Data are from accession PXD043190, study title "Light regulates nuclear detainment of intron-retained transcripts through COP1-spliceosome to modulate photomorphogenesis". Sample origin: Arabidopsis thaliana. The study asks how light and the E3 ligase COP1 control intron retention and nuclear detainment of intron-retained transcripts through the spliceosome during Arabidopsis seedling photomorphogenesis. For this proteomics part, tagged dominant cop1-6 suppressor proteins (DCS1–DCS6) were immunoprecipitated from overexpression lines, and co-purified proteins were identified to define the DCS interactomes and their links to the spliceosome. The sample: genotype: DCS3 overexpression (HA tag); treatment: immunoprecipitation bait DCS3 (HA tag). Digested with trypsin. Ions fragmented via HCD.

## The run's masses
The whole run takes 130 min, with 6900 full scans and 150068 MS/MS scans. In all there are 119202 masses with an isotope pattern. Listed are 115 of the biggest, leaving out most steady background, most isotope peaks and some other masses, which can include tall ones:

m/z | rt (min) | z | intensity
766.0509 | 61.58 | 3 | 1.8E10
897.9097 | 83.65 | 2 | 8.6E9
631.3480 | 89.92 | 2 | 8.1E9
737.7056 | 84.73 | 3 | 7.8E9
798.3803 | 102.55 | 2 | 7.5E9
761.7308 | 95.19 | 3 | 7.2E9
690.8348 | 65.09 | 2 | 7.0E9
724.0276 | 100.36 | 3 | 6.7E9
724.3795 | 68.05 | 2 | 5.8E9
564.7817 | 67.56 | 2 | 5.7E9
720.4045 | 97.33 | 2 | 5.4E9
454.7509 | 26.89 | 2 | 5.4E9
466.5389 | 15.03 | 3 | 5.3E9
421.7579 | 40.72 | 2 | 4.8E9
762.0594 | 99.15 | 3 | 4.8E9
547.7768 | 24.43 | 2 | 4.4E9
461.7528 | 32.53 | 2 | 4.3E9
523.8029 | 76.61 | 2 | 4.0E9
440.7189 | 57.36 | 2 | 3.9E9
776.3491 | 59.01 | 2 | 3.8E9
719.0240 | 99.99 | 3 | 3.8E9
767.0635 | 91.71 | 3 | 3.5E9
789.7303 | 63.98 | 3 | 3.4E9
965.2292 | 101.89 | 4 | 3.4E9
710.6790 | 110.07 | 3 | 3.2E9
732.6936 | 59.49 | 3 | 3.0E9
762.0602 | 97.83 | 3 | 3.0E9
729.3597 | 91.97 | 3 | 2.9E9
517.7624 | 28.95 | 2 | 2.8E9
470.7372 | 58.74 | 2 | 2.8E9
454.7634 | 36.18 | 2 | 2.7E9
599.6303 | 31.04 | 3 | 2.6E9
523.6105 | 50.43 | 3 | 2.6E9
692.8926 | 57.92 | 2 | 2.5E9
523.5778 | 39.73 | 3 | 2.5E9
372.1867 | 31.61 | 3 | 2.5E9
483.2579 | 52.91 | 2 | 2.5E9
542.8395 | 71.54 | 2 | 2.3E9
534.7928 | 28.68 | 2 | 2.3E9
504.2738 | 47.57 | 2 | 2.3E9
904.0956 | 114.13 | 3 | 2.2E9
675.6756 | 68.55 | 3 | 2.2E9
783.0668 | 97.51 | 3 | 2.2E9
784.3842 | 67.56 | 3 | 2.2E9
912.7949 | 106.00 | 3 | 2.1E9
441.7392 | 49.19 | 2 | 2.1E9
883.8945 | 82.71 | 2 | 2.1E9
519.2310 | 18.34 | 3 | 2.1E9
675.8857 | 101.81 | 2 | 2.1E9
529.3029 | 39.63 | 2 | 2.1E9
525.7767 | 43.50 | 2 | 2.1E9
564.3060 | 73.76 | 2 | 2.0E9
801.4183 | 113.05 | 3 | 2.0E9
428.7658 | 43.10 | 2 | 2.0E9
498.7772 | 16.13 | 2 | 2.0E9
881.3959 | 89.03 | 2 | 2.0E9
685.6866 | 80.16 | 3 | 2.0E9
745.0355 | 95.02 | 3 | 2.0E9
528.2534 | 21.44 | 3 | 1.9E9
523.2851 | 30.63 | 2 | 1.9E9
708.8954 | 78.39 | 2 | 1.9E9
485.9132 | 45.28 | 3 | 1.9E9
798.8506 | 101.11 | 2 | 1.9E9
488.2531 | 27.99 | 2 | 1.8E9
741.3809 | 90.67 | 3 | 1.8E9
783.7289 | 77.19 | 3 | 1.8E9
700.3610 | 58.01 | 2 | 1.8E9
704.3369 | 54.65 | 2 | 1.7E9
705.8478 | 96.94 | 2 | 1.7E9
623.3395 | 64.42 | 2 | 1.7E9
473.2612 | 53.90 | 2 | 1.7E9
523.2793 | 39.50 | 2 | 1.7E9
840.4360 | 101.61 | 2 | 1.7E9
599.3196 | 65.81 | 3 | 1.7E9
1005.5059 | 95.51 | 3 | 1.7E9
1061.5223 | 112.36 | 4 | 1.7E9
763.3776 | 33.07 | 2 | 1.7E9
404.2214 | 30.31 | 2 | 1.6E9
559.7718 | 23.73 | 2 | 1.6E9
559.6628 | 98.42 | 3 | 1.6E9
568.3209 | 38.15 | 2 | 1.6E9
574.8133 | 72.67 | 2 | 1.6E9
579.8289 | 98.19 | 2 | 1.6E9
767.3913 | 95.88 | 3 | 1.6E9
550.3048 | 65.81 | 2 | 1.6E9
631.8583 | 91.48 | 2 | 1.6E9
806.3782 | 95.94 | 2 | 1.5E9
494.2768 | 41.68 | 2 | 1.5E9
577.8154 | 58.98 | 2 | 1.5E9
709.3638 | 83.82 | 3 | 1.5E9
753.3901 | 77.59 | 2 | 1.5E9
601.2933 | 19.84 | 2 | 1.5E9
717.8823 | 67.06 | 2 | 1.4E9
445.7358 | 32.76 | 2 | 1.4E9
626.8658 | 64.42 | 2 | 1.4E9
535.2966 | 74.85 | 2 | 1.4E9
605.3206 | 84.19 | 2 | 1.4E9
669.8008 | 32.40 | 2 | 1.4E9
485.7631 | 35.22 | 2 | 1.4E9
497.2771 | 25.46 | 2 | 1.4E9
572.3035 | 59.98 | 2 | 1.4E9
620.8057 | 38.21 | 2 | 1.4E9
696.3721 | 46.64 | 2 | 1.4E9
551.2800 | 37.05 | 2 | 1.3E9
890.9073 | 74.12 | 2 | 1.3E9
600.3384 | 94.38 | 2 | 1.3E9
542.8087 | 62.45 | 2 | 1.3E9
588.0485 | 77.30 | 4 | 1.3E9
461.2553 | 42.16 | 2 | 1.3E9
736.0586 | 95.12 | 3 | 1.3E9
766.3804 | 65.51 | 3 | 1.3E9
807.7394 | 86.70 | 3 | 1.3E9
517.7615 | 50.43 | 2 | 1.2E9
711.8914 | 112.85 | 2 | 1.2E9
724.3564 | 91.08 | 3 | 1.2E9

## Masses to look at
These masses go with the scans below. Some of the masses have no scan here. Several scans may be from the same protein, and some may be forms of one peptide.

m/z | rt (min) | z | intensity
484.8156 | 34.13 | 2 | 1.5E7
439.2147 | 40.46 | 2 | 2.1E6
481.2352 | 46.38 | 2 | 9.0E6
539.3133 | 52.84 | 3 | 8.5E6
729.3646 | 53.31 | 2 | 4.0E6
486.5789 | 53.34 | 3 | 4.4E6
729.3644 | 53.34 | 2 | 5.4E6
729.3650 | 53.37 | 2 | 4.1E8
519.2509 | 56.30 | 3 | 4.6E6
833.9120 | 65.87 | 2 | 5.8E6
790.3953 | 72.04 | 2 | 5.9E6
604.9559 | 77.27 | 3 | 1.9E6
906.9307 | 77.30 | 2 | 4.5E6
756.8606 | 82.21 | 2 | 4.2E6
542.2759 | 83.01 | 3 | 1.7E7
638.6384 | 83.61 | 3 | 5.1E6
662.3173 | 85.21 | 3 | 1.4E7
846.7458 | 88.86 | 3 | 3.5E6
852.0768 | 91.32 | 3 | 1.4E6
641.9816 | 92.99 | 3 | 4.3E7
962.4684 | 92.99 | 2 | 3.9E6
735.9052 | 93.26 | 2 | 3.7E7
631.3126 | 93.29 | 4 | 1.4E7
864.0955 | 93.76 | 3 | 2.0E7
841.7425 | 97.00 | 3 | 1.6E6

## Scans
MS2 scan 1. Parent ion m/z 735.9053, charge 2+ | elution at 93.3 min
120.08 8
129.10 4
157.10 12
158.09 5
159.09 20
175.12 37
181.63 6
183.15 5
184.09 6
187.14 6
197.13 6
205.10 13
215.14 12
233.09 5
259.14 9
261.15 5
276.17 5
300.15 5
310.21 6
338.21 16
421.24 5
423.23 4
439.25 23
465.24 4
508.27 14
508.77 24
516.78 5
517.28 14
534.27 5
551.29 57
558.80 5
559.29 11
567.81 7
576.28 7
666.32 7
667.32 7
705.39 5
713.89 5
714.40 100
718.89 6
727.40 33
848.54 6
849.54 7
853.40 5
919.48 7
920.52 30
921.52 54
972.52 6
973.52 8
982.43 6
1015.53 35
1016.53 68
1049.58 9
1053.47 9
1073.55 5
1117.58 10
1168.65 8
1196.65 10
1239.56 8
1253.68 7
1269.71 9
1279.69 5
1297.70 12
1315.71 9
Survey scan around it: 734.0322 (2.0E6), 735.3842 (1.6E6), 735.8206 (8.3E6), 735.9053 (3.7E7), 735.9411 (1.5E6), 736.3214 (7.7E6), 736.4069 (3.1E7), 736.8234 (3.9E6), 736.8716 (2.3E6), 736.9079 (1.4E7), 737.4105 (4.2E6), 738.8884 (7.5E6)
Putative peptide: (pyro)-QLLTPLRDQFTR, very strong
Fragment matches:
- imm(F), 120.08
- y_1-NH3, 158.09
- y_1, 175.12
- a_2, 197.13
- y_2-NH3, 259.14
- y_2, 276.17
- a_3, 310.21
- b_3, 338.21
- b_4-H2O, 421.24
- y_3, 423.23
- b_4, 439.25
- y_8-NH3++, 508.27
- y_8++, 516.78
- y_4-NH3, 534.27
- y_4, 551.29
- y_5, 666.32
- b_8, 920.52
- y_8-NH3, 1015.53

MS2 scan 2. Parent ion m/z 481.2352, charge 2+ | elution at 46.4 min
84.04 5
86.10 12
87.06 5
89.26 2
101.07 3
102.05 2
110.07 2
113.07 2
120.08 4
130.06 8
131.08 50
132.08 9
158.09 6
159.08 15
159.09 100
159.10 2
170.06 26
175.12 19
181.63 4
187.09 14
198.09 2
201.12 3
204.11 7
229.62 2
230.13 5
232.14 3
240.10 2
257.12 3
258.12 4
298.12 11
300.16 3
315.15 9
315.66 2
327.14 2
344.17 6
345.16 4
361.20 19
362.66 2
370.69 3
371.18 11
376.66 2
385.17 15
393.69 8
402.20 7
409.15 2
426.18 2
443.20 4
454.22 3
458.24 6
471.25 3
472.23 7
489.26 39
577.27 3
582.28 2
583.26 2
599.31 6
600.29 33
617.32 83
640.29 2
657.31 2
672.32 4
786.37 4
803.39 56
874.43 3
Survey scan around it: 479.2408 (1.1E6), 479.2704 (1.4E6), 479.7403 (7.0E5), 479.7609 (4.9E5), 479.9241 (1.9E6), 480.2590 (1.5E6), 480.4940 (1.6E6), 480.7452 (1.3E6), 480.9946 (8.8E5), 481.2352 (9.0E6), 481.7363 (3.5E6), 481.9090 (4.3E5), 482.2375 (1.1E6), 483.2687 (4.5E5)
Putative peptide: SAWQQWR, very strong
Fragment matches:
- imm(Q-NH3), 84.04
- imm(Q), 101.07
- a_2, 131.08
- y_1-NH3, 158.09
- b_2, 159.08
- imm(W), 159.09
- y_1, 175.12
- int AW-CO, 230.13
- int QQ, 257.12
- int AW, 258.12
- int WQ, 315.15
- b_3-H2O, 327.14
- y_2-NH3, 344.17
- b_3, 345.16
- y_2, 361.20
- y_5-NH3++, 393.69
- y_5++, 402.20
- int WQQ, 443.20
- y_3-H2O, 471.25
- parent-H2O++, 472.23
- y_3, 489.26
- b_5-H2O, 583.26
- y_4-H2O, 599.31
- y_4-NH3, 600.29
- y_4, 617.32
- y_5-NH3, 786.37
- y_5, 803.39
- y_6, 874.43

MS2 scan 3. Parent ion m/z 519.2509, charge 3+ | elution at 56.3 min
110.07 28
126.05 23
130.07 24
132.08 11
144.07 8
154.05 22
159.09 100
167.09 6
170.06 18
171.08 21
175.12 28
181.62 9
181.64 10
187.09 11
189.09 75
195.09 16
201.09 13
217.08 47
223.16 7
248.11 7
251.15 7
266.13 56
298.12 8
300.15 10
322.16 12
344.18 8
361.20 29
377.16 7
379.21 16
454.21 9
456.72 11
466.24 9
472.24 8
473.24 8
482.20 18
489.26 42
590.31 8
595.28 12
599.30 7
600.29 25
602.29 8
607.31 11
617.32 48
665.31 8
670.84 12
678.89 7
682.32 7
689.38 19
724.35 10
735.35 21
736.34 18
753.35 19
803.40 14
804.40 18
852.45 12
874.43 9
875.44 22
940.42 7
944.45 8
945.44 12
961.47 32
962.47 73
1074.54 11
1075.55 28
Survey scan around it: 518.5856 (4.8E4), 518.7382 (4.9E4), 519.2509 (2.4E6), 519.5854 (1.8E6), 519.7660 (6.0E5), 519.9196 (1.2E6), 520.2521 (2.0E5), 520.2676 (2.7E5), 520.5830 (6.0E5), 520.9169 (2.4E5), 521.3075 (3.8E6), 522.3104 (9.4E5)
Against scan 2, the neutral mass is about 594.28 Da heavier. Shared peaks include scan 2's y_1, y_2, y_3, y_4, y_5 and y_6. Moved by the same mass: that scan's b_2 to 753.35 (b_8 here).
Putative peptide: SEAGHISAWQQWR, very strong
Fragment matches:
- imm(H), 110.07
- imm(W), 159.09
- int GH-CO, 167.09
- y_1, 175.12
- a_2, 189.09
- int GH, 195.09
- int EA, 201.09
- b_2, 217.08
- int HI-CO, 223.16
- int HI, 251.15
- int AGH, 266.13
- y_2-NH3, 344.18
- y_2, 361.20
- int AGHI, 379.21
- a_5, 454.21
- b_5, 482.20
- y_3, 489.26
- b_6, 595.28
- y_4-NH3, 600.29
- y_4, 617.32
- b_7, 682.32
- b_8, 753.35
- y_5, 803.40
- y_6, 874.43
- y_7, 961.47
- y_8, 1074.54

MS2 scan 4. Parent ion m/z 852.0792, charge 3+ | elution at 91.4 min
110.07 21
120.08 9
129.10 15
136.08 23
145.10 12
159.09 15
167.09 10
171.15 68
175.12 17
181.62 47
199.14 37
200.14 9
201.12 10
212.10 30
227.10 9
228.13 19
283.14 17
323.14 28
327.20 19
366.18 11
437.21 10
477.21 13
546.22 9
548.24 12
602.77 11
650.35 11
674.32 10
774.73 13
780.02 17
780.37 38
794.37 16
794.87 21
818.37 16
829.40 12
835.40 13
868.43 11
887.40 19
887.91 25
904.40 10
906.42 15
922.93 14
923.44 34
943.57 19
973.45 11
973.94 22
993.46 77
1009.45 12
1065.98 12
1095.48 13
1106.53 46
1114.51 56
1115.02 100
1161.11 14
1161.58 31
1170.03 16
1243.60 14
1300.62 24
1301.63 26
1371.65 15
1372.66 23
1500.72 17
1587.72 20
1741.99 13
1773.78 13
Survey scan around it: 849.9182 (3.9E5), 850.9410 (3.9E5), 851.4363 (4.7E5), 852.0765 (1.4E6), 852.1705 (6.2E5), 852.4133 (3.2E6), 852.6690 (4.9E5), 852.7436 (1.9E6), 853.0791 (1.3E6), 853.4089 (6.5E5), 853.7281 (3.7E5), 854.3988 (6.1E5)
Putative peptide: VVQPNATAWSEAGHISAW(diox)QQWR, weak / VVQPNATAWSEAGHISAWQQW(diox)R, weak
Fragment matches (first sequence):
- imm(H), 110.07
- imm(W), 159.09
- a_2, 171.15
- y_1, 175.12
- b_2, 199.14
- int VQ-CO, 200.14
- int IS, 201.12
- int PN, 212.10
- int VQ, 228.13
- int PNA, 283.14
- b_3, 327.20
- y_13++, 794.37
- y_13++ iso1, 794.87
- y_5-NH3, 818.37
- y_5, 835.40
- y_14++, 887.40
- y_6, 906.42
- y_15++, 922.93
- y_16++, 973.45
- y_7, 993.46
- y_18++, 1065.98
- y_8, 1106.53
- y_19++, 1114.51
- y_19++ iso1, 1115.02
- y_20-NH3++, 1170.03
- y_9, 1243.60
- y_10, 1300.62
- y_10 iso1, 1301.63
- y_11, 1371.65
- y_11 iso1, 1372.66
- y_12, 1500.72
- y_13, 1587.72
- y_14, 1773.78

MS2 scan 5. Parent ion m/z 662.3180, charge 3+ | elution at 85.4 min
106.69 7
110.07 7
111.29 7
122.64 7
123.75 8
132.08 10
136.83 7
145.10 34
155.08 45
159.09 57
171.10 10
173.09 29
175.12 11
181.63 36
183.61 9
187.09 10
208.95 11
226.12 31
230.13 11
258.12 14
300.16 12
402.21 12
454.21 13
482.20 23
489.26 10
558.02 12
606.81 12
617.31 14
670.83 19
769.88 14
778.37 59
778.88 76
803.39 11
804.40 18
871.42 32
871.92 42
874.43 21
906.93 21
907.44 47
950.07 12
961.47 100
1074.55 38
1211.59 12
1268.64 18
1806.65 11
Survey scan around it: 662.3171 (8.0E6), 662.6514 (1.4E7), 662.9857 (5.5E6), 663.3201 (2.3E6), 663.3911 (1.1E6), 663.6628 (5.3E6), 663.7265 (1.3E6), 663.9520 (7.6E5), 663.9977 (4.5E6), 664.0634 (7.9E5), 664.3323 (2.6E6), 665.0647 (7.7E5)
Compared with scan 3, this peptide measures about 429.20 Da heavier. Recurring here: scan 3's y_1, y_3, y_4, y_5, y_6, y_7 and y_8.
Putative peptide: ATAWSEAGHISAWQQWR, very strong
Fragment matches:
- imm(H), 110.07
- a_2, 145.10
- b_2-H2O, 155.08
- imm(W), 159.09
- b_2, 173.09
- y_1, 175.12
- b_3-H2O, 226.12
- int AW-CO, 230.13
- int AW, 258.12
- y_3, 489.26
- y_4, 617.31
- y_13++, 778.37
- y_13++ iso1, 778.88
- y_5, 803.39
- y_14++, 871.42
- y_14++ iso1, 871.92
- y_6, 874.43
- y_15++, 906.93
- y_7, 961.47
- y_8, 1074.55
- y_9, 1211.59
- y_10, 1268.64

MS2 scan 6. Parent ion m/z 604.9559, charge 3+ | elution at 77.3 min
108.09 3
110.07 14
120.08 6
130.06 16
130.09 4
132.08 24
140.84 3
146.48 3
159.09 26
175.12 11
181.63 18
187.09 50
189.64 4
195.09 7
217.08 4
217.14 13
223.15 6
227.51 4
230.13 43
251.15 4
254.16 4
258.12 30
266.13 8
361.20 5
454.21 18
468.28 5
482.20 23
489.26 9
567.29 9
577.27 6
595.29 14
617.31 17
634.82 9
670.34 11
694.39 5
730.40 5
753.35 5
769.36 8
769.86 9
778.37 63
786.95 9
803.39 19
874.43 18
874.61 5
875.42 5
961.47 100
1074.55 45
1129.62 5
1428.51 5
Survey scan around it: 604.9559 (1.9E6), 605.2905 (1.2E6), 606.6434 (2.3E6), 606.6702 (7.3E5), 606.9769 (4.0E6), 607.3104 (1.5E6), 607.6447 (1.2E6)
Against scan 5, this peptide measures about 172.09 Da lighter. The peaks in common include that scan's y_1, y_3, y_4, y_5, y_6, y_7, y_8 and y_13++.
Putative peptide: AWSEAGHISAWQQWR, very strong
Fragment matches:
- imm(H), 110.07
- imm(W), 159.09
- y_1, 175.12
- int GH, 195.09
- int SE, 217.08
- int HI-CO, 223.15
- a_2, 230.13
- int HI, 251.15
- b_2, 258.12
- int AGH, 266.13
- y_2, 361.20
- y_3, 489.26
- y_4, 617.31
- y_10++, 634.82
- y_11++, 670.34
- y_13-H2O++, 769.36
- y_13-NH3++, 769.86
- y_13++, 778.37
- y_5, 803.39
- y_6, 874.43
- y_7, 961.47
- y_8, 1074.55

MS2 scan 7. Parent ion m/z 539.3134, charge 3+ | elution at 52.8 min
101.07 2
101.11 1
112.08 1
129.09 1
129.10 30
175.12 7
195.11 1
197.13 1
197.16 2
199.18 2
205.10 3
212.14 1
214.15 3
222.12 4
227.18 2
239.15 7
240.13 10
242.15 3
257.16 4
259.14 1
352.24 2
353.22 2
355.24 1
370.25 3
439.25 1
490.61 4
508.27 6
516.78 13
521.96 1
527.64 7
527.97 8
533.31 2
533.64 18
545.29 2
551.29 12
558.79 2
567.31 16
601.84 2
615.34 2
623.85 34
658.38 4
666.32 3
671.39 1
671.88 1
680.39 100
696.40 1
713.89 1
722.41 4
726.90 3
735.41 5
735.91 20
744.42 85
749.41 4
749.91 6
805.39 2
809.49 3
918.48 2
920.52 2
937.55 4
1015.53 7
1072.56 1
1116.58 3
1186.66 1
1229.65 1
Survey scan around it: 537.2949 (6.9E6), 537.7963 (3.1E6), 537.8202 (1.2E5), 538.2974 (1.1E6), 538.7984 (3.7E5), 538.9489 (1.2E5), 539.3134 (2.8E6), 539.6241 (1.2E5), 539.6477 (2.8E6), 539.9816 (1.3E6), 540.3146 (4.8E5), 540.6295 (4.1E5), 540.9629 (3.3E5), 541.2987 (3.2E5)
Compared with scan 1, the neutral mass is about 145.12 Da heavier. Recurring here: that scan's y_1, y_4, y_5 and y_8++.
Putative peptide: KQLLTPLRDQFTR, very strong
Fragment matches:
- imm(Q), 101.07
- a_1, 101.11
- y_1, 175.12
- int LL-CO, 199.18
- int QL-CO, 214.15
- int LL, 227.18
- b_2-H2O, 239.15
- b_2-NH3, 240.13
- int QL, 242.15
- b_2, 257.16
- y_2-NH3, 259.14
- b_3-H2O, 352.24
- b_3-NH3, 353.22
- int QLL, 355.24
- b_3, 370.25
- y_8-NH3++, 508.27
- y_8++, 516.78
- parent-H2O+++, 533.31
- parent-NH3+++, 533.64
- y_4, 551.29
- y_9-NH3++, 558.79
- y_9++, 567.31
- y_10++, 623.85
- y_5, 666.32
- y_11-H2O++, 671.39
- y_11-NH3++, 671.88
- y_11++, 680.39
- y_12-H2O++, 735.41
- y_12-NH3++, 735.91
- y_12++, 744.42
- y_6-NH3, 805.39
- y_7-NH3, 918.48
- y_8-NH3, 1015.53
- y_9-NH3, 1116.58

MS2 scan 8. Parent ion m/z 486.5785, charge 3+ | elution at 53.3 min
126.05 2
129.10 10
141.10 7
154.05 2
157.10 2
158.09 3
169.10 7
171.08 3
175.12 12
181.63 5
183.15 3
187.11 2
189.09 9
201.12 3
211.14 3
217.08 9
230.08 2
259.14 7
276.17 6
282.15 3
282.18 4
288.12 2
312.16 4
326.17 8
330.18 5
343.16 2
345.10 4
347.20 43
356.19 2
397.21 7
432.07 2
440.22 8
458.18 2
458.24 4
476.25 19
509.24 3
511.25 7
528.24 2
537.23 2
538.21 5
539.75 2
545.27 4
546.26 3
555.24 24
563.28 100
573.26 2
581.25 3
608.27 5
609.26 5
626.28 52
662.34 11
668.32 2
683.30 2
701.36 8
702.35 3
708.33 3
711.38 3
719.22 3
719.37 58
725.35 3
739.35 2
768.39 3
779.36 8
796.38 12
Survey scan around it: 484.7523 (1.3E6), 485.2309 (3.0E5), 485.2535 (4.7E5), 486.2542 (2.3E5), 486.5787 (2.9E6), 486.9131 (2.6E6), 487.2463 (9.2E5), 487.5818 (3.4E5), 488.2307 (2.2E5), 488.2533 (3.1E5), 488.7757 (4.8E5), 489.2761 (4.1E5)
Putative peptide: APLDNDIGVSEATR, very strong
Fragment matches:
- int GV-CO, 129.10
- a_2, 141.10
- int GV, 157.10
- y_1-NH3, 158.09
- b_2, 169.10
- y_1, 175.12
- int PL-CO, 183.15
- int VS, 187.11
- int SE-CO, 189.09
- int PL, 211.14
- int SE, 217.08
- int DN, 230.08
- y_2-NH3, 259.14
- y_2, 276.17
- y_5++, 282.15
- b_3, 282.18
- int SEA, 288.12
- int PLD, 326.17
- y_3-NH3, 330.18
- int LDN, 343.16
- int DND, 345.10
- y_3, 347.20
- b_4, 397.21
- int PLDN, 440.22
- y_4, 476.25
- b_5, 511.25
- y_5-H2O, 545.27
- y_5-NH3, 546.26
- int PLDND, 555.24
- y_5, 563.28
- b_6-H2O, 608.27
- b_6-NH3, 609.26
- b_6, 626.28
- y_6, 662.34
- y_7-H2O, 701.36
- y_7-NH3, 702.35
- y_7, 719.37
- a_8, 768.39
- b_8-NH3, 779.36
- b_8, 796.38

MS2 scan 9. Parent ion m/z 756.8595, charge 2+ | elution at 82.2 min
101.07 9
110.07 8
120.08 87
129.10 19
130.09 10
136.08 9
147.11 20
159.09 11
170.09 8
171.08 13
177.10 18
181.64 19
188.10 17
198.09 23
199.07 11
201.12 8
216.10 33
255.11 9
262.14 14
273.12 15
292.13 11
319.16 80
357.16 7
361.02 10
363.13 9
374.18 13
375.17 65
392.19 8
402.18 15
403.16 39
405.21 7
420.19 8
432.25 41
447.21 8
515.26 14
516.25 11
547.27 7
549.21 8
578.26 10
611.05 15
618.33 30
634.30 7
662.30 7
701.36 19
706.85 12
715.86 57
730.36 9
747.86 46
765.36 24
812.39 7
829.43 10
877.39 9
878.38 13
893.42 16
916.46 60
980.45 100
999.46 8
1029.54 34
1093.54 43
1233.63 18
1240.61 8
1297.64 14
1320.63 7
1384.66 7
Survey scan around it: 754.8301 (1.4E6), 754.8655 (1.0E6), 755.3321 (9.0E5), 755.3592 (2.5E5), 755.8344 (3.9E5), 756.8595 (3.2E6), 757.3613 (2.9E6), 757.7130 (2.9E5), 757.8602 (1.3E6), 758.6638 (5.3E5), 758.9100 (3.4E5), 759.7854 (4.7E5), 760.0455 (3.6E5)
Putative peptide: QSGFLSQM(ox)WIGDK, very strong
Fragment matches:
- a_1, 101.07
- imm(F), 120.08
- y_1-H2O, 129.10
- y_1-NH3, 130.09
- y_1, 147.11
- imm(W), 159.09
- a_2, 188.10
- b_2-H2O, 198.09
- b_2-NH3, 199.07
- int LS, 201.12
- b_2, 216.10
- b_3-H2O, 255.11
- y_2, 262.14
- b_3, 273.12
- int SGF, 292.13
- y_3, 319.16
- int SQM(ox), 363.13
- y_6-H2O++, 374.18
- a_4, 392.19
- b_4-H2O, 402.18
- b_4-NH3, 403.16
- int SGFL, 405.21
- b_4, 420.19
- y_4, 432.25
- y_7++, 447.21
- b_5-H2O, 515.26
- b_5-NH3, 516.25
- y_9++, 547.27
- int SQM(ox)W, 549.21
- y_5, 618.33
- y_6-CH4SO, 701.36
- b_7-H2O, 730.36
- parent-H2O++, 747.86
- y_6, 765.36
- y_7-CH4SO, 829.43
- b_8-H2O, 877.39
- b_8-NH3, 878.38
- y_7, 893.42
- y_8-CH4SO, 916.46
- y_8, 980.45
- y_9-CH4SO, 1029.54
- y_9, 1093.54
- y_11-CH4SO, 1233.63
- y_10, 1240.61
- y_11, 1297.64
- y_12, 1384.66

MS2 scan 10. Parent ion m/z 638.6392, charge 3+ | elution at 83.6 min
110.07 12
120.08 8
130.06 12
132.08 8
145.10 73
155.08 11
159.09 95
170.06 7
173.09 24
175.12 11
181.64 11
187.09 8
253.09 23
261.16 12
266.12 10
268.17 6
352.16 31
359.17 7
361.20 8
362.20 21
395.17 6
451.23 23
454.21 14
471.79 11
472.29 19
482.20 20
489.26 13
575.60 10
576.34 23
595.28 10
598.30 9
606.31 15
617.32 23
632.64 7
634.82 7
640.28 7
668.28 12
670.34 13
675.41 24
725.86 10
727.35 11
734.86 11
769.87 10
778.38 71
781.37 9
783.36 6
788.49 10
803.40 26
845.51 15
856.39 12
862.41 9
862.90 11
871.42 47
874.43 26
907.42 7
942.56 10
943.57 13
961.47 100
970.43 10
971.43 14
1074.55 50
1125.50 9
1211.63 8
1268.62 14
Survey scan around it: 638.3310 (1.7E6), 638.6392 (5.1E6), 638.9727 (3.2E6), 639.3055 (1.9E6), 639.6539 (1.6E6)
Relative to scan 5, this peptide measures about 71.04 Da lighter. Recurring here: scan 5's y_4, y_5, y_6, y_7, y_8, y_10, y_13++ and y_14++.
Putative peptide: TAWSEAGHISAWQQWR, very strong
Fragment matches:
- imm(H), 110.07
- a_2, 145.10
- b_2-H2O, 155.08
- imm(W), 159.09
- b_2, 173.09
- y_1, 175.12
- int AGH, 266.12
- b_3, 359.17
- y_2, 361.20
- int EAGH, 395.17
- y_3, 489.26
- y_9++, 606.31
- y_4, 617.32
- parent-H2O+++, 632.64
- y_10++, 634.82
- y_11++, 670.34
- y_12-H2O++, 725.86
- y_12++, 734.86
- y_13-NH3++, 769.87
- y_13++, 778.38
- y_5, 803.40
- y_14-H2O++, 862.41
- y_14-NH3++, 862.90
- y_14++, 871.42
- y_6, 874.43
- y_7, 961.47
- y_8, 1074.55
- y_9, 1211.63
- y_10, 1268.62

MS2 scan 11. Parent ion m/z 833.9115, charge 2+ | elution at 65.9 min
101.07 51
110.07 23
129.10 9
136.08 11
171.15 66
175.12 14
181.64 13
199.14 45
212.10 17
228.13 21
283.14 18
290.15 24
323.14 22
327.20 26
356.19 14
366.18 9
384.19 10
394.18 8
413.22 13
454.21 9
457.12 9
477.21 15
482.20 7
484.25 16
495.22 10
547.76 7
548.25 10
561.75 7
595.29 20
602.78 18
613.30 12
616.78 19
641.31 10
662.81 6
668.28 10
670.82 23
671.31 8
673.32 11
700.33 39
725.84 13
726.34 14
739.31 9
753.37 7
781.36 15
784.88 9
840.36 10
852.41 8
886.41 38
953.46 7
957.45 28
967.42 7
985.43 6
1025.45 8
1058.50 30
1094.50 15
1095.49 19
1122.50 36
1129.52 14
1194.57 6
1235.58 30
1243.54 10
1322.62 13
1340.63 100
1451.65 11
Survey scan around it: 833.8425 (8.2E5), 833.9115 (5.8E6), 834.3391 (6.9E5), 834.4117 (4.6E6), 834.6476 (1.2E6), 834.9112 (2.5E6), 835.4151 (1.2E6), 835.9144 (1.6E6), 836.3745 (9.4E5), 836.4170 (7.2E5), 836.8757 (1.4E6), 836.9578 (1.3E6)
Putative peptide: VVQPNATAWSEAGHIS, very strong
Fragment matches:
- imm(Q), 101.07
- imm(H), 110.07
- a_2, 171.15
- b_2, 199.14
- int PN, 212.10
- int VQ, 228.13
- int PNA, 283.14
- b_3, 327.20
- y_3, 356.19
- y_4, 413.22
- y_5, 484.25
- y_6-H2O, 595.29
- y_6, 613.30
- int PNATAW, 641.31
- y_13++, 670.82
- y_7, 700.33
- y_14-H2O++, 725.84
- y_14-H2O++ iso1, 726.34
- y_8, 886.41
- y_9, 957.45
- y_10, 1058.50
- y_11, 1129.52
- y_13-H2O, 1322.62
- y_13, 1340.63
- y_14-NH3, 1451.65

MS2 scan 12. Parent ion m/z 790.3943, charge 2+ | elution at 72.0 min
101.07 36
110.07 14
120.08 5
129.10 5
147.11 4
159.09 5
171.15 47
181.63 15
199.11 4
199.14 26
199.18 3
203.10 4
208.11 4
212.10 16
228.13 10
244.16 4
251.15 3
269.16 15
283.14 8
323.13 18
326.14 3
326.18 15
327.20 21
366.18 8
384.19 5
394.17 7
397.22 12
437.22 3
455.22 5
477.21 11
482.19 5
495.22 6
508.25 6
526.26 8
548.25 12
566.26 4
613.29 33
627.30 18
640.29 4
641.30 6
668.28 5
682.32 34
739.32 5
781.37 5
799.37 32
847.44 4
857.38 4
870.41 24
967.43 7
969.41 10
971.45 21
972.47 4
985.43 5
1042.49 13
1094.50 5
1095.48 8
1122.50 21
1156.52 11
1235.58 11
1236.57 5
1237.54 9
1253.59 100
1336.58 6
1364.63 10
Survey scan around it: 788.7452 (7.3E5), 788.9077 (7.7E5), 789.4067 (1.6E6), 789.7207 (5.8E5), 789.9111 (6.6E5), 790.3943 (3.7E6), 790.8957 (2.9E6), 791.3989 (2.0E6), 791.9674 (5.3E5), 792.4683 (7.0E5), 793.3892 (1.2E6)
Relative to scan 11, the neutral mass is about 87.03 Da lighter. The peaks in common include scan 11's b_2 and b_3. Moved by the same mass: that scan's y_3 to 269.16 (y_2 here), y_4 to 326.18 (y_3 here), y_5 to 397.22 (y_4 here), y_6 to 526.26 (y_5 here), y_7 to 613.29 (y_6 here).
Putative peptide: VVQPNATAWSEAGHI, very strong
Fragment matches:
- imm(Q), 101.07
- imm(H), 110.07
- imm(W), 159.09
- a_2, 171.15
- b_2, 199.14
- int PN, 212.10
- int VQ, 228.13
- y_2-H2O, 251.15
- y_2, 269.16
- int PNA, 283.14
- y_3, 326.18
- b_3, 327.20
- int PNAT, 384.19
- y_4, 397.22
- y_5-H2O, 508.25
- y_5, 526.26
- y_6, 613.29
- y_12++, 627.30
- int PNATAW, 641.30
- y_13-H2O++, 682.32
- y_7, 799.37
- y_8, 870.41
- y_9, 971.45
- y_10, 1042.49
- y_11, 1156.52
- y_12-H2O, 1235.58
- y_12-NH3, 1236.57
- y_12, 1253.59
- y_13-NH3, 1364.63

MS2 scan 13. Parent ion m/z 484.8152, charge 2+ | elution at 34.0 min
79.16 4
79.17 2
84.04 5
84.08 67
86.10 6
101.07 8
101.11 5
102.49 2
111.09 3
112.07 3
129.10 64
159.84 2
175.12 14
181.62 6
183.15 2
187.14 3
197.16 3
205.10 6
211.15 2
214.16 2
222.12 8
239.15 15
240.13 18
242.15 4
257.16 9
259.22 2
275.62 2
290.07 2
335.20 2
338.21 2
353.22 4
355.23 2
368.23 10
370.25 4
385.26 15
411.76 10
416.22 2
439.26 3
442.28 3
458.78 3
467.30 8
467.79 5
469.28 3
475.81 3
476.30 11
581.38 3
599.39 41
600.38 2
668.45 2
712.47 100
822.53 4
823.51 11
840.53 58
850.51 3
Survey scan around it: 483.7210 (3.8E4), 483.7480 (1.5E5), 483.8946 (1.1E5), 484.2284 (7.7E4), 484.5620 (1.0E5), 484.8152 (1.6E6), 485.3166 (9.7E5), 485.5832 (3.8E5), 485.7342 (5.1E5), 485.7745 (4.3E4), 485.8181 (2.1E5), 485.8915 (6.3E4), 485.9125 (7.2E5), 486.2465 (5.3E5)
Relative to scan 7, the neutral mass is about 647.30 Da lighter. Recurring here: scan 7's b_2, b_3 and y_1.
Putative peptide: KQLLTPLR, very strong
Fragment matches:
- imm(Q-NH3), 84.04
- imm(K-NH3), 84.08
- imm(L/I), 86.10
- imm(Q), 101.07
- a_1, 101.11
- y_1, 175.12
- int PL-CO, 183.15
- int PL, 211.15
- int QL-CO, 214.16
- b_2-H2O, 239.15
- b_2-NH3, 240.13
- int QL, 242.15
- b_2, 257.16
- b_3-NH3, 353.22
- y_3-NH3, 368.23
- b_3, 370.25
- y_3, 385.26
- y_7-H2O++, 411.76
- y_4-NH3, 469.28
- parent-H2O++, 475.81
- parent-NH3++, 476.30
- y_5-H2O, 581.38
- y_5, 599.39
- y_6, 712.47
- y_7-H2O, 822.53
- y_7-NH3, 823.51
- y_7, 840.53

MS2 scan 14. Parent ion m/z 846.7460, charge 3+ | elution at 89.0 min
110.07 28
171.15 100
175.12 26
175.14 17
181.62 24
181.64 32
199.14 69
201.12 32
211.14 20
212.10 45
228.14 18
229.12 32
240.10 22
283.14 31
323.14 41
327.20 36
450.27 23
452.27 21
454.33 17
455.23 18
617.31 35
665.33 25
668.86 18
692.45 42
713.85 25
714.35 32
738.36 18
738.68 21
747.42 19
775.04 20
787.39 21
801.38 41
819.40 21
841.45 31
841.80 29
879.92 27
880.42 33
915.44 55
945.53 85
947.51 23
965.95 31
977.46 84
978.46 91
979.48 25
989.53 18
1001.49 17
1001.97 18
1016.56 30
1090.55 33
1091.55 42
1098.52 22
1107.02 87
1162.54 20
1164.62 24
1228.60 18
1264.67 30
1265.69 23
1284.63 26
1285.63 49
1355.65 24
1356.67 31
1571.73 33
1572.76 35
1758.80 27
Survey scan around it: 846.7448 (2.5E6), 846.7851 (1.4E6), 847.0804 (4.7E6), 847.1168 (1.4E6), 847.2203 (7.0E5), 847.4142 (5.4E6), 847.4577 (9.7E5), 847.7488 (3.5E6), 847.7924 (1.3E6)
Putative peptide: VVQPNATAWSEAGHISAW(ox)QQWR, very weak
Fragment matches:
- imm(H), 110.07
- a_2, 171.15
- y_1, 175.12
- b_2, 199.14
- int PNA, 283.14
- b_3, 327.20
- int PNATA, 455.23
- y_4, 617.31
- y_5, 819.40
- y_7, 977.46
- y_7 iso1, 978.46
- y_8, 1090.55
- y_8 iso1, 1091.55
- y_10, 1284.63
- y_11, 1355.65
- y_13, 1571.73

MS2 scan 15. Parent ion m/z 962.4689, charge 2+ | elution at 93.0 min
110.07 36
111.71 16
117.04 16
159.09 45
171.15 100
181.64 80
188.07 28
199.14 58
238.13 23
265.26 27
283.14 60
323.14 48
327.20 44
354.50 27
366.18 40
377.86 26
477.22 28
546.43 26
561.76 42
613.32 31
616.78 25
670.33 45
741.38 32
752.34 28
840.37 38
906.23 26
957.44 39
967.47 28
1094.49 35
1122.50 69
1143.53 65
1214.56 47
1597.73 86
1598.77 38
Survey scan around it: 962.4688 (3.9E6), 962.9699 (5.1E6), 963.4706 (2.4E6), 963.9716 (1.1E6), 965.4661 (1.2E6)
Relative to scan 11, this peptide measures about 257.11 Da heavier. The peaks in common include that scan's b_2 and b_3. Moved by the same mass: that scan's y_3 to 613.32 (y_5 here), y_4 to 670.33 (y_6 here), y_5 to 741.38 (y_7 here), y_7 to 957.44 (y_9 here), y_8 to 1143.53 (y_10 here).
Putative peptide: VVQPNATAWSEAGHISAW, strong
Fragment matches:
- imm(H), 110.07
- imm(W), 159.09
- a_2, 171.15
- b_2, 199.14
- int PNA, 283.14
- b_3, 327.20
- y_5, 613.32
- y_6, 670.33
- y_7, 741.38
- y_9, 957.44
- y_10, 1143.53
- y_11, 1214.56
- y_15, 1597.73

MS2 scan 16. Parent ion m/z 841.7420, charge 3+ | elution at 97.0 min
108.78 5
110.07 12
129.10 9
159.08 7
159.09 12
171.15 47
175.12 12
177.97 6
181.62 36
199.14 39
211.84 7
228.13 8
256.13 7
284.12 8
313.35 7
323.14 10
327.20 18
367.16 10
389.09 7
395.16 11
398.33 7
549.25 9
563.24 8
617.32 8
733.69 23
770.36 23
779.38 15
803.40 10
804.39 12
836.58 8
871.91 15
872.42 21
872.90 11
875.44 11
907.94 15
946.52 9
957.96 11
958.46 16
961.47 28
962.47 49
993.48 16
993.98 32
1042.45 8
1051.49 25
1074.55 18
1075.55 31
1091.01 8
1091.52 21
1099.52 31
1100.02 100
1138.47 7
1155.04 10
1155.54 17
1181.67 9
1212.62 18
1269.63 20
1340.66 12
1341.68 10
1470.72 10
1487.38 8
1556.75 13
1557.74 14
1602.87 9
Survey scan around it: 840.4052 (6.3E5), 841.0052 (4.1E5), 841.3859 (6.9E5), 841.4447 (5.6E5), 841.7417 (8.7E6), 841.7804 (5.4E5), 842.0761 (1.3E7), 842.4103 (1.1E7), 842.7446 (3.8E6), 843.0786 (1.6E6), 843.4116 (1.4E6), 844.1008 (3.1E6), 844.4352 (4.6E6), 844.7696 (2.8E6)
Putative peptide: VVQPNATAWSEAGHISAWQ(deam)QWR, very weak / VVQPNATAWSEAGHISAWQQ(deam)WR, very weak
Fragment matches (first sequence):
- imm(H), 110.07
- imm(W), 159.09
- a_2, 171.15
- y_1, 175.12
- b_2, 199.14
- b_3, 327.20
- y_13-NH3++, 770.36
- y_5, 804.39
- y_14++, 871.91
- y_14++ iso1, 872.42
- y_16++, 957.96
- y_16++ iso1, 958.46
- y_7, 962.47
- y_17++, 993.48
- y_17++ iso1, 993.98
- y_8, 1075.55
- y_9, 1212.62
- y_10, 1269.63
- y_11, 1340.66
- y_13, 1556.75

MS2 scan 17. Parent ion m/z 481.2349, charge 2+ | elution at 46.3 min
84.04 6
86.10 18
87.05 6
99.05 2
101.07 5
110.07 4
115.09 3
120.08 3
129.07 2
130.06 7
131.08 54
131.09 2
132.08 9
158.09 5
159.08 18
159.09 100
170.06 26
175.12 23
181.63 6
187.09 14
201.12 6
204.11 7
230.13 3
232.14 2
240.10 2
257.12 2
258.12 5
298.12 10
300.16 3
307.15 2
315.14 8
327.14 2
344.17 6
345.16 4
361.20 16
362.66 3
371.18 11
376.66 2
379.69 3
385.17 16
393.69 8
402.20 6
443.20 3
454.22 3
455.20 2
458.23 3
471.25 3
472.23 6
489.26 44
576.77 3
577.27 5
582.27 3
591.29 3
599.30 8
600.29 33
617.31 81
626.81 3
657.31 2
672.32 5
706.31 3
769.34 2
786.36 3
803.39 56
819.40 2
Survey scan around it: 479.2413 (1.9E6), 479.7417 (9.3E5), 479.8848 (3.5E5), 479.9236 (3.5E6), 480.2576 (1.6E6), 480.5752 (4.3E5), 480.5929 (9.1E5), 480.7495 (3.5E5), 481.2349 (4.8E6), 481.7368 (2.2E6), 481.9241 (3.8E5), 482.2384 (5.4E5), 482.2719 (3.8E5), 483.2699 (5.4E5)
Same precursor as scan 2 and at about the same time. Recurring here: scan 2's b_2, b_3, y_1, y_2, y_3, y_4, y_5 and y_5++.
Putative peptide: SAWQQWR, very strong
Fragment matches:
- imm(Q-NH3), 84.04
- imm(Q), 101.07
- a_2, 131.08
- y_1-NH3, 158.09
- b_2, 159.08
- imm(W), 159.09
- y_1, 175.12
- int AW-CO, 230.13
- int QQ, 257.12
- int AW, 258.12
- int WQ, 315.14
- b_3-H2O, 327.14
- y_2-NH3, 344.17
- b_3, 345.16
- y_2, 361.20
- y_5-NH3++, 393.69
- y_5++, 402.20
- int WQQ, 443.20
- b_4-H2O, 455.20
- y_3-H2O, 471.25
- parent-H2O++, 472.23
- y_3, 489.26
- y_4-H2O, 599.30
- y_4-NH3, 600.29
- y_4, 617.31
- b_6-H2O, 769.34
- y_5-NH3, 786.36
- y_5, 803.39

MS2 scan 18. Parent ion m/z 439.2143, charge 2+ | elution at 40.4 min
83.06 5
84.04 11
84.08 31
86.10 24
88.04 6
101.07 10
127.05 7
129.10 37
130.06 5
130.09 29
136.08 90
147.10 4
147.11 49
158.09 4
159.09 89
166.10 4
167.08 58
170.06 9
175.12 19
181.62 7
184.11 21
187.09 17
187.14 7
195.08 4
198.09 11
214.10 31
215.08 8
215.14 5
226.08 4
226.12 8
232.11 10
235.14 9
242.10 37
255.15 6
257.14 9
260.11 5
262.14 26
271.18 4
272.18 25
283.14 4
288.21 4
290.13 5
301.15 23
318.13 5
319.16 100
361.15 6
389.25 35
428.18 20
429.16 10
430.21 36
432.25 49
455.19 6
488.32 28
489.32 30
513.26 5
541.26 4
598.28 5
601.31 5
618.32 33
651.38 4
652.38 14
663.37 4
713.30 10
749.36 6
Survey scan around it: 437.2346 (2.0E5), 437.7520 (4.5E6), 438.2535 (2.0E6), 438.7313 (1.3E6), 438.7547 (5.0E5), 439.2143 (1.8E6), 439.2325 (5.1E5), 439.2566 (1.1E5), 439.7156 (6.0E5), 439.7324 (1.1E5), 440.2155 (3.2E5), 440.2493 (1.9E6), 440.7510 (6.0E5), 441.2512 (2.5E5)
Against scan 9, this peptide measures about 635.29 Da lighter. Shared peaks include that scan's y_1, y_2, y_3, y_4 and y_5. Moved by the same mass: that scan's y_12 to 749.36 (y_6 here).
Putative peptide: QMWIGDK, very strong
Fragment matches:
- imm(Q-NH3), 84.04
- imm(K-NH3), 84.08
- imm(L/I), 86.10
- imm(D), 88.04
- a_1, 101.07
- y_1-H2O, 129.10
- y_1-NH3, 130.09
- y_1, 147.11
- imm(W), 159.09
- a_2, 232.11
- b_2-H2O, 242.10
- b_2, 260.11
- y_2, 262.14
- int MW-CO, 290.13
- y_3-H2O, 301.15
- int MW, 318.13
- y_3, 319.16
- b_3-H2O, 428.18
- b_3-NH3, 429.16
- parent-H2O++, 430.21
- y_4, 432.25
- b_4-H2O, 541.26
- b_5-H2O, 598.28
- y_5, 618.32
- b_6-H2O, 713.30
- y_6, 749.36

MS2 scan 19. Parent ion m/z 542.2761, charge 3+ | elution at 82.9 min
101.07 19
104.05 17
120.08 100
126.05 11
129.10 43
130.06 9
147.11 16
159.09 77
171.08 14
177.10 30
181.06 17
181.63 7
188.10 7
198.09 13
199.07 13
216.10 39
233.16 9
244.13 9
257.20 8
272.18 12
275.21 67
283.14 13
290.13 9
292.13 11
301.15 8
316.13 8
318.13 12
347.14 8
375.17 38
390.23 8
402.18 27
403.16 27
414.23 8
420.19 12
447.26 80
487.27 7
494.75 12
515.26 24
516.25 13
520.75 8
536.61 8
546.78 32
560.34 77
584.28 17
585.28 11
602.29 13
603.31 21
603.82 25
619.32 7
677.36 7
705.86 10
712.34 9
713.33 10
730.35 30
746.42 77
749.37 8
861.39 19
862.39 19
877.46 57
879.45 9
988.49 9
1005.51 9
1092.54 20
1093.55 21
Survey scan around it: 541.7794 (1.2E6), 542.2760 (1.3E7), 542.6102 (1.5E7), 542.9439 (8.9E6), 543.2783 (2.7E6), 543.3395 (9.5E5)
Relative to scan 9, this peptide measures about 112.10 Da heavier. The peaks in common include scan 9's b_2, b_4 and y_1. Shifted by that mass: that scan's y_6 to 877.46 (y_7 here), y_7 to 1005.51 (y_8 here), y_8 to 1092.54 (y_9 here).
Putative peptide: QSGFLSQMWIGDKK, very strong
Fragment matches:
- a_1, 101.07
- imm(M), 104.05
- imm(F), 120.08
- y_1-H2O, 129.10
- y_1, 147.11
- imm(W), 159.09
- a_2, 188.10
- b_2-H2O, 198.09
- b_2-NH3, 199.07
- b_2, 216.10
- int DK, 244.13
- y_2-H2O, 257.20
- y_2, 275.21
- int MW-CO, 290.13
- int SGF, 292.13
- int GDK, 301.15
- int MW, 318.13
- int SQM, 347.14
- y_3, 390.23
- b_4-H2O, 402.18
- b_4-NH3, 403.16
- int IGDK, 414.23
- b_4, 420.19
- y_4, 447.26
- y_8-NH3++, 494.75
- b_5-H2O, 515.26
- y_9++, 546.78
- y_5, 560.34
- b_6-H2O, 602.29
- b_7-H2O, 730.35
- y_6, 746.42
- b_8-H2O, 861.39
- b_8-H2O iso1, 862.39
- y_7, 877.46
- y_8-NH3, 988.49
- y_8, 1005.51
- y_9, 1092.54
- y_9 iso1, 1093.55

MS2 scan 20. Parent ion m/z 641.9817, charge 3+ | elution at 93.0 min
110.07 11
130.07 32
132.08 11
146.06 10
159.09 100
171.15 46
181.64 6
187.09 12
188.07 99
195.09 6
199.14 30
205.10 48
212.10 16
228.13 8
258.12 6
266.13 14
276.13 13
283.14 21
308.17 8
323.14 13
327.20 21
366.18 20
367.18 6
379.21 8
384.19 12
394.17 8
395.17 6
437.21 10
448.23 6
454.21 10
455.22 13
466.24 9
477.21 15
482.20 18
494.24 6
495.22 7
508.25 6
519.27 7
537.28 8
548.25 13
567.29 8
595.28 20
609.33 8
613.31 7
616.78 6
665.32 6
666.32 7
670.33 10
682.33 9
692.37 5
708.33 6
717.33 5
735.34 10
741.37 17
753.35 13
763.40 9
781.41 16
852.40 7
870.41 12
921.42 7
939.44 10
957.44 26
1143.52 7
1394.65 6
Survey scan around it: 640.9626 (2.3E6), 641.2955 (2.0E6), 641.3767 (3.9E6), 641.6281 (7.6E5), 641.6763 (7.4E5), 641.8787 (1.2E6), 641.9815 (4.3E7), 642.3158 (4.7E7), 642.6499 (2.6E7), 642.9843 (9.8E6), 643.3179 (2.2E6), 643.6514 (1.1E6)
The same neutral mass as scan 15, at another charge and at about the same time. Recurring here: scan 15's b_2, b_3, y_5, y_6, y_7, y_9 and y_10.
Putative peptide: VVQPNATAWSEAGHISAW, very strong
Fragment matches:
- imm(H), 110.07
- imm(W), 159.09
- a_2, 171.15
- y_1-H2O, 187.09
- int GH, 195.09
- b_2, 199.14
- y_1, 205.10
- int PN, 212.10
- int VQ, 228.13
- y_2-H2O, 258.12
- int AGH, 266.13
- y_2, 276.13
- int PNA, 283.14
- int GHI, 308.17
- b_3, 327.20
- int AGHI, 379.21
- int PNAT, 384.19
- int EAGH, 395.17
- int PNATA, 455.22
- b_6, 609.33
- y_5, 613.31
- y_6, 670.33
- b_7-H2O, 692.37
- y_7, 741.37
- b_8-H2O, 763.40
- y_8-H2O, 852.40
- y_8, 870.41
- y_9-H2O, 939.44
- y_9, 957.44
- y_10, 1143.52

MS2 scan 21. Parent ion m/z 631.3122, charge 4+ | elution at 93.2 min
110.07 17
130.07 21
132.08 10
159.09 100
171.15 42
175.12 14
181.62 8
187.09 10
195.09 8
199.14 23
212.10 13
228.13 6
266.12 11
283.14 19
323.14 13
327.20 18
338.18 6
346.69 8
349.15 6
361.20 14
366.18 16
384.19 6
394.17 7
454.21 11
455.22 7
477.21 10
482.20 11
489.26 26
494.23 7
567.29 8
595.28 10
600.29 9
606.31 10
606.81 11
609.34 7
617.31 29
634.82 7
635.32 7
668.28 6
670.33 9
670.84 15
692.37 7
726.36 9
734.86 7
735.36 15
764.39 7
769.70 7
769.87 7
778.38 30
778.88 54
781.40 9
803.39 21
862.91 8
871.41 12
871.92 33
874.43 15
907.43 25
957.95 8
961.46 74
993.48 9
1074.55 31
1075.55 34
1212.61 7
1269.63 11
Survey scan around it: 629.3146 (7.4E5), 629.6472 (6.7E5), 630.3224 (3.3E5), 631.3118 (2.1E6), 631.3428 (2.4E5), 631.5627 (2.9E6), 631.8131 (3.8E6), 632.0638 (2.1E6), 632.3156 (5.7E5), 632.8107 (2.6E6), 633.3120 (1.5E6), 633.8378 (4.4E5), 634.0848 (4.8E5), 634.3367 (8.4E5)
Compared with scan 5, the neutral mass is about 537.29 Da heavier. Recurring here: scan 5's y_3, y_4, y_5, y_6, y_7, y_8, y_13++ and y_14++.
Putative peptide: VVQPNATAWSEAGHISAWQQWR, very strong
Fragment matches:
- imm(H), 110.07
- imm(W), 159.09
- a_2, 171.15
- y_1, 175.12
- int GH, 195.09
- b_2, 199.14
- int PN, 212.10
- int VQ, 228.13
- int AGH, 266.12
- int PNA, 283.14
- b_3, 327.20
- y_2, 361.20
- int PNAT, 384.19
- y_3, 489.26
- y_4-NH3, 600.29
- y_9++, 606.31
- y_9++ iso1, 606.81
- b_6, 609.34
- y_4, 617.31
- y_10++, 634.82
- y_10++ iso1, 635.32
- y_11++, 670.33
- y_11++ iso1, 670.84
- b_7-H2O, 692.37
- y_12++, 734.86
- b_8-NH3, 764.39
- y_13++, 778.38
- y_13++ iso1, 778.88
- y_5, 803.39
- y_14-NH3++, 862.91
- y_14++, 871.41
- y_6, 874.43
- y_7, 961.46
- y_8, 1074.55
- y_8 iso1, 1075.55

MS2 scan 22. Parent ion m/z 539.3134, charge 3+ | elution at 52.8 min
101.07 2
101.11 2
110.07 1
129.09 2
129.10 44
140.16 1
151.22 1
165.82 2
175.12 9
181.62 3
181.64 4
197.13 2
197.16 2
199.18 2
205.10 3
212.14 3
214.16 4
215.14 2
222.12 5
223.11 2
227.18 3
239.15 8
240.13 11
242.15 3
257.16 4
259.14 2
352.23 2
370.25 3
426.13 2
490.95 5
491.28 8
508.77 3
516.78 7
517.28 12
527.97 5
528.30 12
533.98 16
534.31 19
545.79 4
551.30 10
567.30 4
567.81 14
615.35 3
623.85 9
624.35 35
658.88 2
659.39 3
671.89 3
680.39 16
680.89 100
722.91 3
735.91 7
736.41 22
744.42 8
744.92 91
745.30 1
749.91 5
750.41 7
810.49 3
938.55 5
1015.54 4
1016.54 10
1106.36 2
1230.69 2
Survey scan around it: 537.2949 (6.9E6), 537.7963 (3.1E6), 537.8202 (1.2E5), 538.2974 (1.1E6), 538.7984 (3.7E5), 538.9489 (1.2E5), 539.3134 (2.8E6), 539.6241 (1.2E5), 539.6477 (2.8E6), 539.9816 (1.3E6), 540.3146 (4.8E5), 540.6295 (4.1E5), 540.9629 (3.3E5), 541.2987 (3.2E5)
The same precursor as scan 7 and at about the same time. The peaks in common include that scan's b_3, y_1, y_4, y_8++, y_9++, y_10++, y_11++ and y_12++.
Putative peptide: KQLLTPLRDQFTR, very strong
Fragment matches:
- imm(Q), 101.07
- a_1, 101.11
- y_1, 175.12
- b_2-H2O, 239.15
- b_2-NH3, 240.13
- b_2, 257.16
- y_2-NH3, 259.14
- b_3-H2O, 352.23
- b_3, 370.25
- y_8++, 516.78
- y_4, 551.30
- y_9++, 567.30
- y_10++, 623.85
- y_11-NH3++, 671.89
- y_11++, 680.39
- y_12-NH3++, 735.91
- y_12++, 744.42
- y_8-NH3, 1015.54

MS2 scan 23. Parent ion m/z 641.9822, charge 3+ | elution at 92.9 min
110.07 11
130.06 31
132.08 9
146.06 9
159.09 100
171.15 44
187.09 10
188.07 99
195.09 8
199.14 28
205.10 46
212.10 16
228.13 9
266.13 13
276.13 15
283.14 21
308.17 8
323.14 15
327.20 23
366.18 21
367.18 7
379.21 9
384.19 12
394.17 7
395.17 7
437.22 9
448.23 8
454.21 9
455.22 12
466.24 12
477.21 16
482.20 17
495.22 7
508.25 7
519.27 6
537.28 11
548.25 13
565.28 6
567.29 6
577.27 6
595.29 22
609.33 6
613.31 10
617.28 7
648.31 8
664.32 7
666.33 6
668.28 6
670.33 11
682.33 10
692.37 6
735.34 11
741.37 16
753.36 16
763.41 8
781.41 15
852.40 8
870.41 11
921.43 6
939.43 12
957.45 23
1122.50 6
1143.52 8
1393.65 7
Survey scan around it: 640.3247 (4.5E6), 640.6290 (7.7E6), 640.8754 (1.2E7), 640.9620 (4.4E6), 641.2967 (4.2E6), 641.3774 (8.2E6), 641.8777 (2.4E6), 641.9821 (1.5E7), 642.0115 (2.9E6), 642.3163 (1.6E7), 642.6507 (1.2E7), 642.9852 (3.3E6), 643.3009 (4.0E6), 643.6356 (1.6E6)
Same precursor as scan 20 and at about the same time. Shared peaks include that scan's y_1, y_2, y_5, y_6, y_7, y_8, y_9 and y_10.
Putative peptide: VVQPNATAWSEAGHISAW, very strong
Fragment matches:
- imm(H), 110.07
- imm(W), 159.09
- a_2, 171.15
- y_1-H2O, 187.09
- int GH, 195.09
- b_2, 199.14
- y_1, 205.10
- int PN, 212.10
- int VQ, 228.13
- int AGH, 266.13
- y_2, 276.13
- int PNA, 283.14
- int GHI, 308.17
- b_3, 327.20
- int AGHI, 379.21
- int PNAT, 384.19
- int EAGH, 395.17
- int PNATA, 455.22
- b_6, 609.33
- y_5, 613.31
- y_6, 670.33
- b_7-H2O, 692.37
- y_7, 741.37
- b_8-H2O, 763.41
- y_8-H2O, 852.40
- y_8, 870.41
- y_9-H2O, 939.43
- y_9, 957.45
- y_10, 1143.52

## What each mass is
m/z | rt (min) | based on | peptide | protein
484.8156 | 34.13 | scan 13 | KQLLTPLR | lacZ
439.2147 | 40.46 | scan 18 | QMWIGDK | lacZ
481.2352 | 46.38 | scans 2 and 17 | SAWQQWR | lacZ
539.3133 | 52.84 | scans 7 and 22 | KQLLTPLRDQFTR | lacZ
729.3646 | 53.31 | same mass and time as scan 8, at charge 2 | APLDNDIGVSEATR | lacZ
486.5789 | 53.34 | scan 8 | APLDNDIGVSEATR | lacZ
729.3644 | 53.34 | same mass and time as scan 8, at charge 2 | APLDNDIGVSEATR | lacZ
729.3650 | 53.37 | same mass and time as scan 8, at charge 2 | APLDNDIGVSEATR | lacZ
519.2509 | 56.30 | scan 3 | SEAGHISAWQQWR | lacZ
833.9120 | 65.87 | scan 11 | VVQPNATAWSEAGHIS | lacZ
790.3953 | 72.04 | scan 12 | VVQPNATAWSEAGHI | lacZ
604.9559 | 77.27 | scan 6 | AWSEAGHISAWQQWR | lacZ
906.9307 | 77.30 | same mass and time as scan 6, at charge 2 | AWSEAGHISAWQQWR | lacZ
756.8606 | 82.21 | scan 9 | QSGFLSQM(ox)WIGDK | lacZ
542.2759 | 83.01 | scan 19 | QSGFLSQMWIGDKK | lacZ
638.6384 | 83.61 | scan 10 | TAWSEAGHISAWQQWR | lacZ
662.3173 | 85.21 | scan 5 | ATAWSEAGHISAWQQWR | lacZ
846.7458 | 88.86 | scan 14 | VVQPNATAWSEAGHISAW(ox)QQWR (only a guess) | lacZ, if the peptide is right
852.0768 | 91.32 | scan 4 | VVQPNATAWSEAGHISAW(diox)QQWR (site uncertain) | lacZ
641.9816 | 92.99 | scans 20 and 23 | VVQPNATAWSEAGHISAW | lacZ
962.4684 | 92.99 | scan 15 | VVQPNATAWSEAGHISAW | lacZ
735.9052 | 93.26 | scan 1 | (pyro)-QLLTPLRDQFTR | lacZ
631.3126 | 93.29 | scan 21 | VVQPNATAWSEAGHISAWQQWR | lacZ
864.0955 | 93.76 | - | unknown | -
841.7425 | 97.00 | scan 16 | VVQPNATAWSEAGHISAWQ(deam)QWR (only a guess) | lacZ, if the peptide is right

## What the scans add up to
- Scans 1, 2, 3, 4, 5, 6, 7, 8, 9, 10, 11, 12, 13, 15, 17, 18, 19, 20, 21, 22 and 23: 16 peptides of Beta-galactosidase (lacZ, P00722, Escherichia coli). These scans cover residues 701-722 and 762-801 of its 1024 residues. Scans 14 and 16 may belong here too.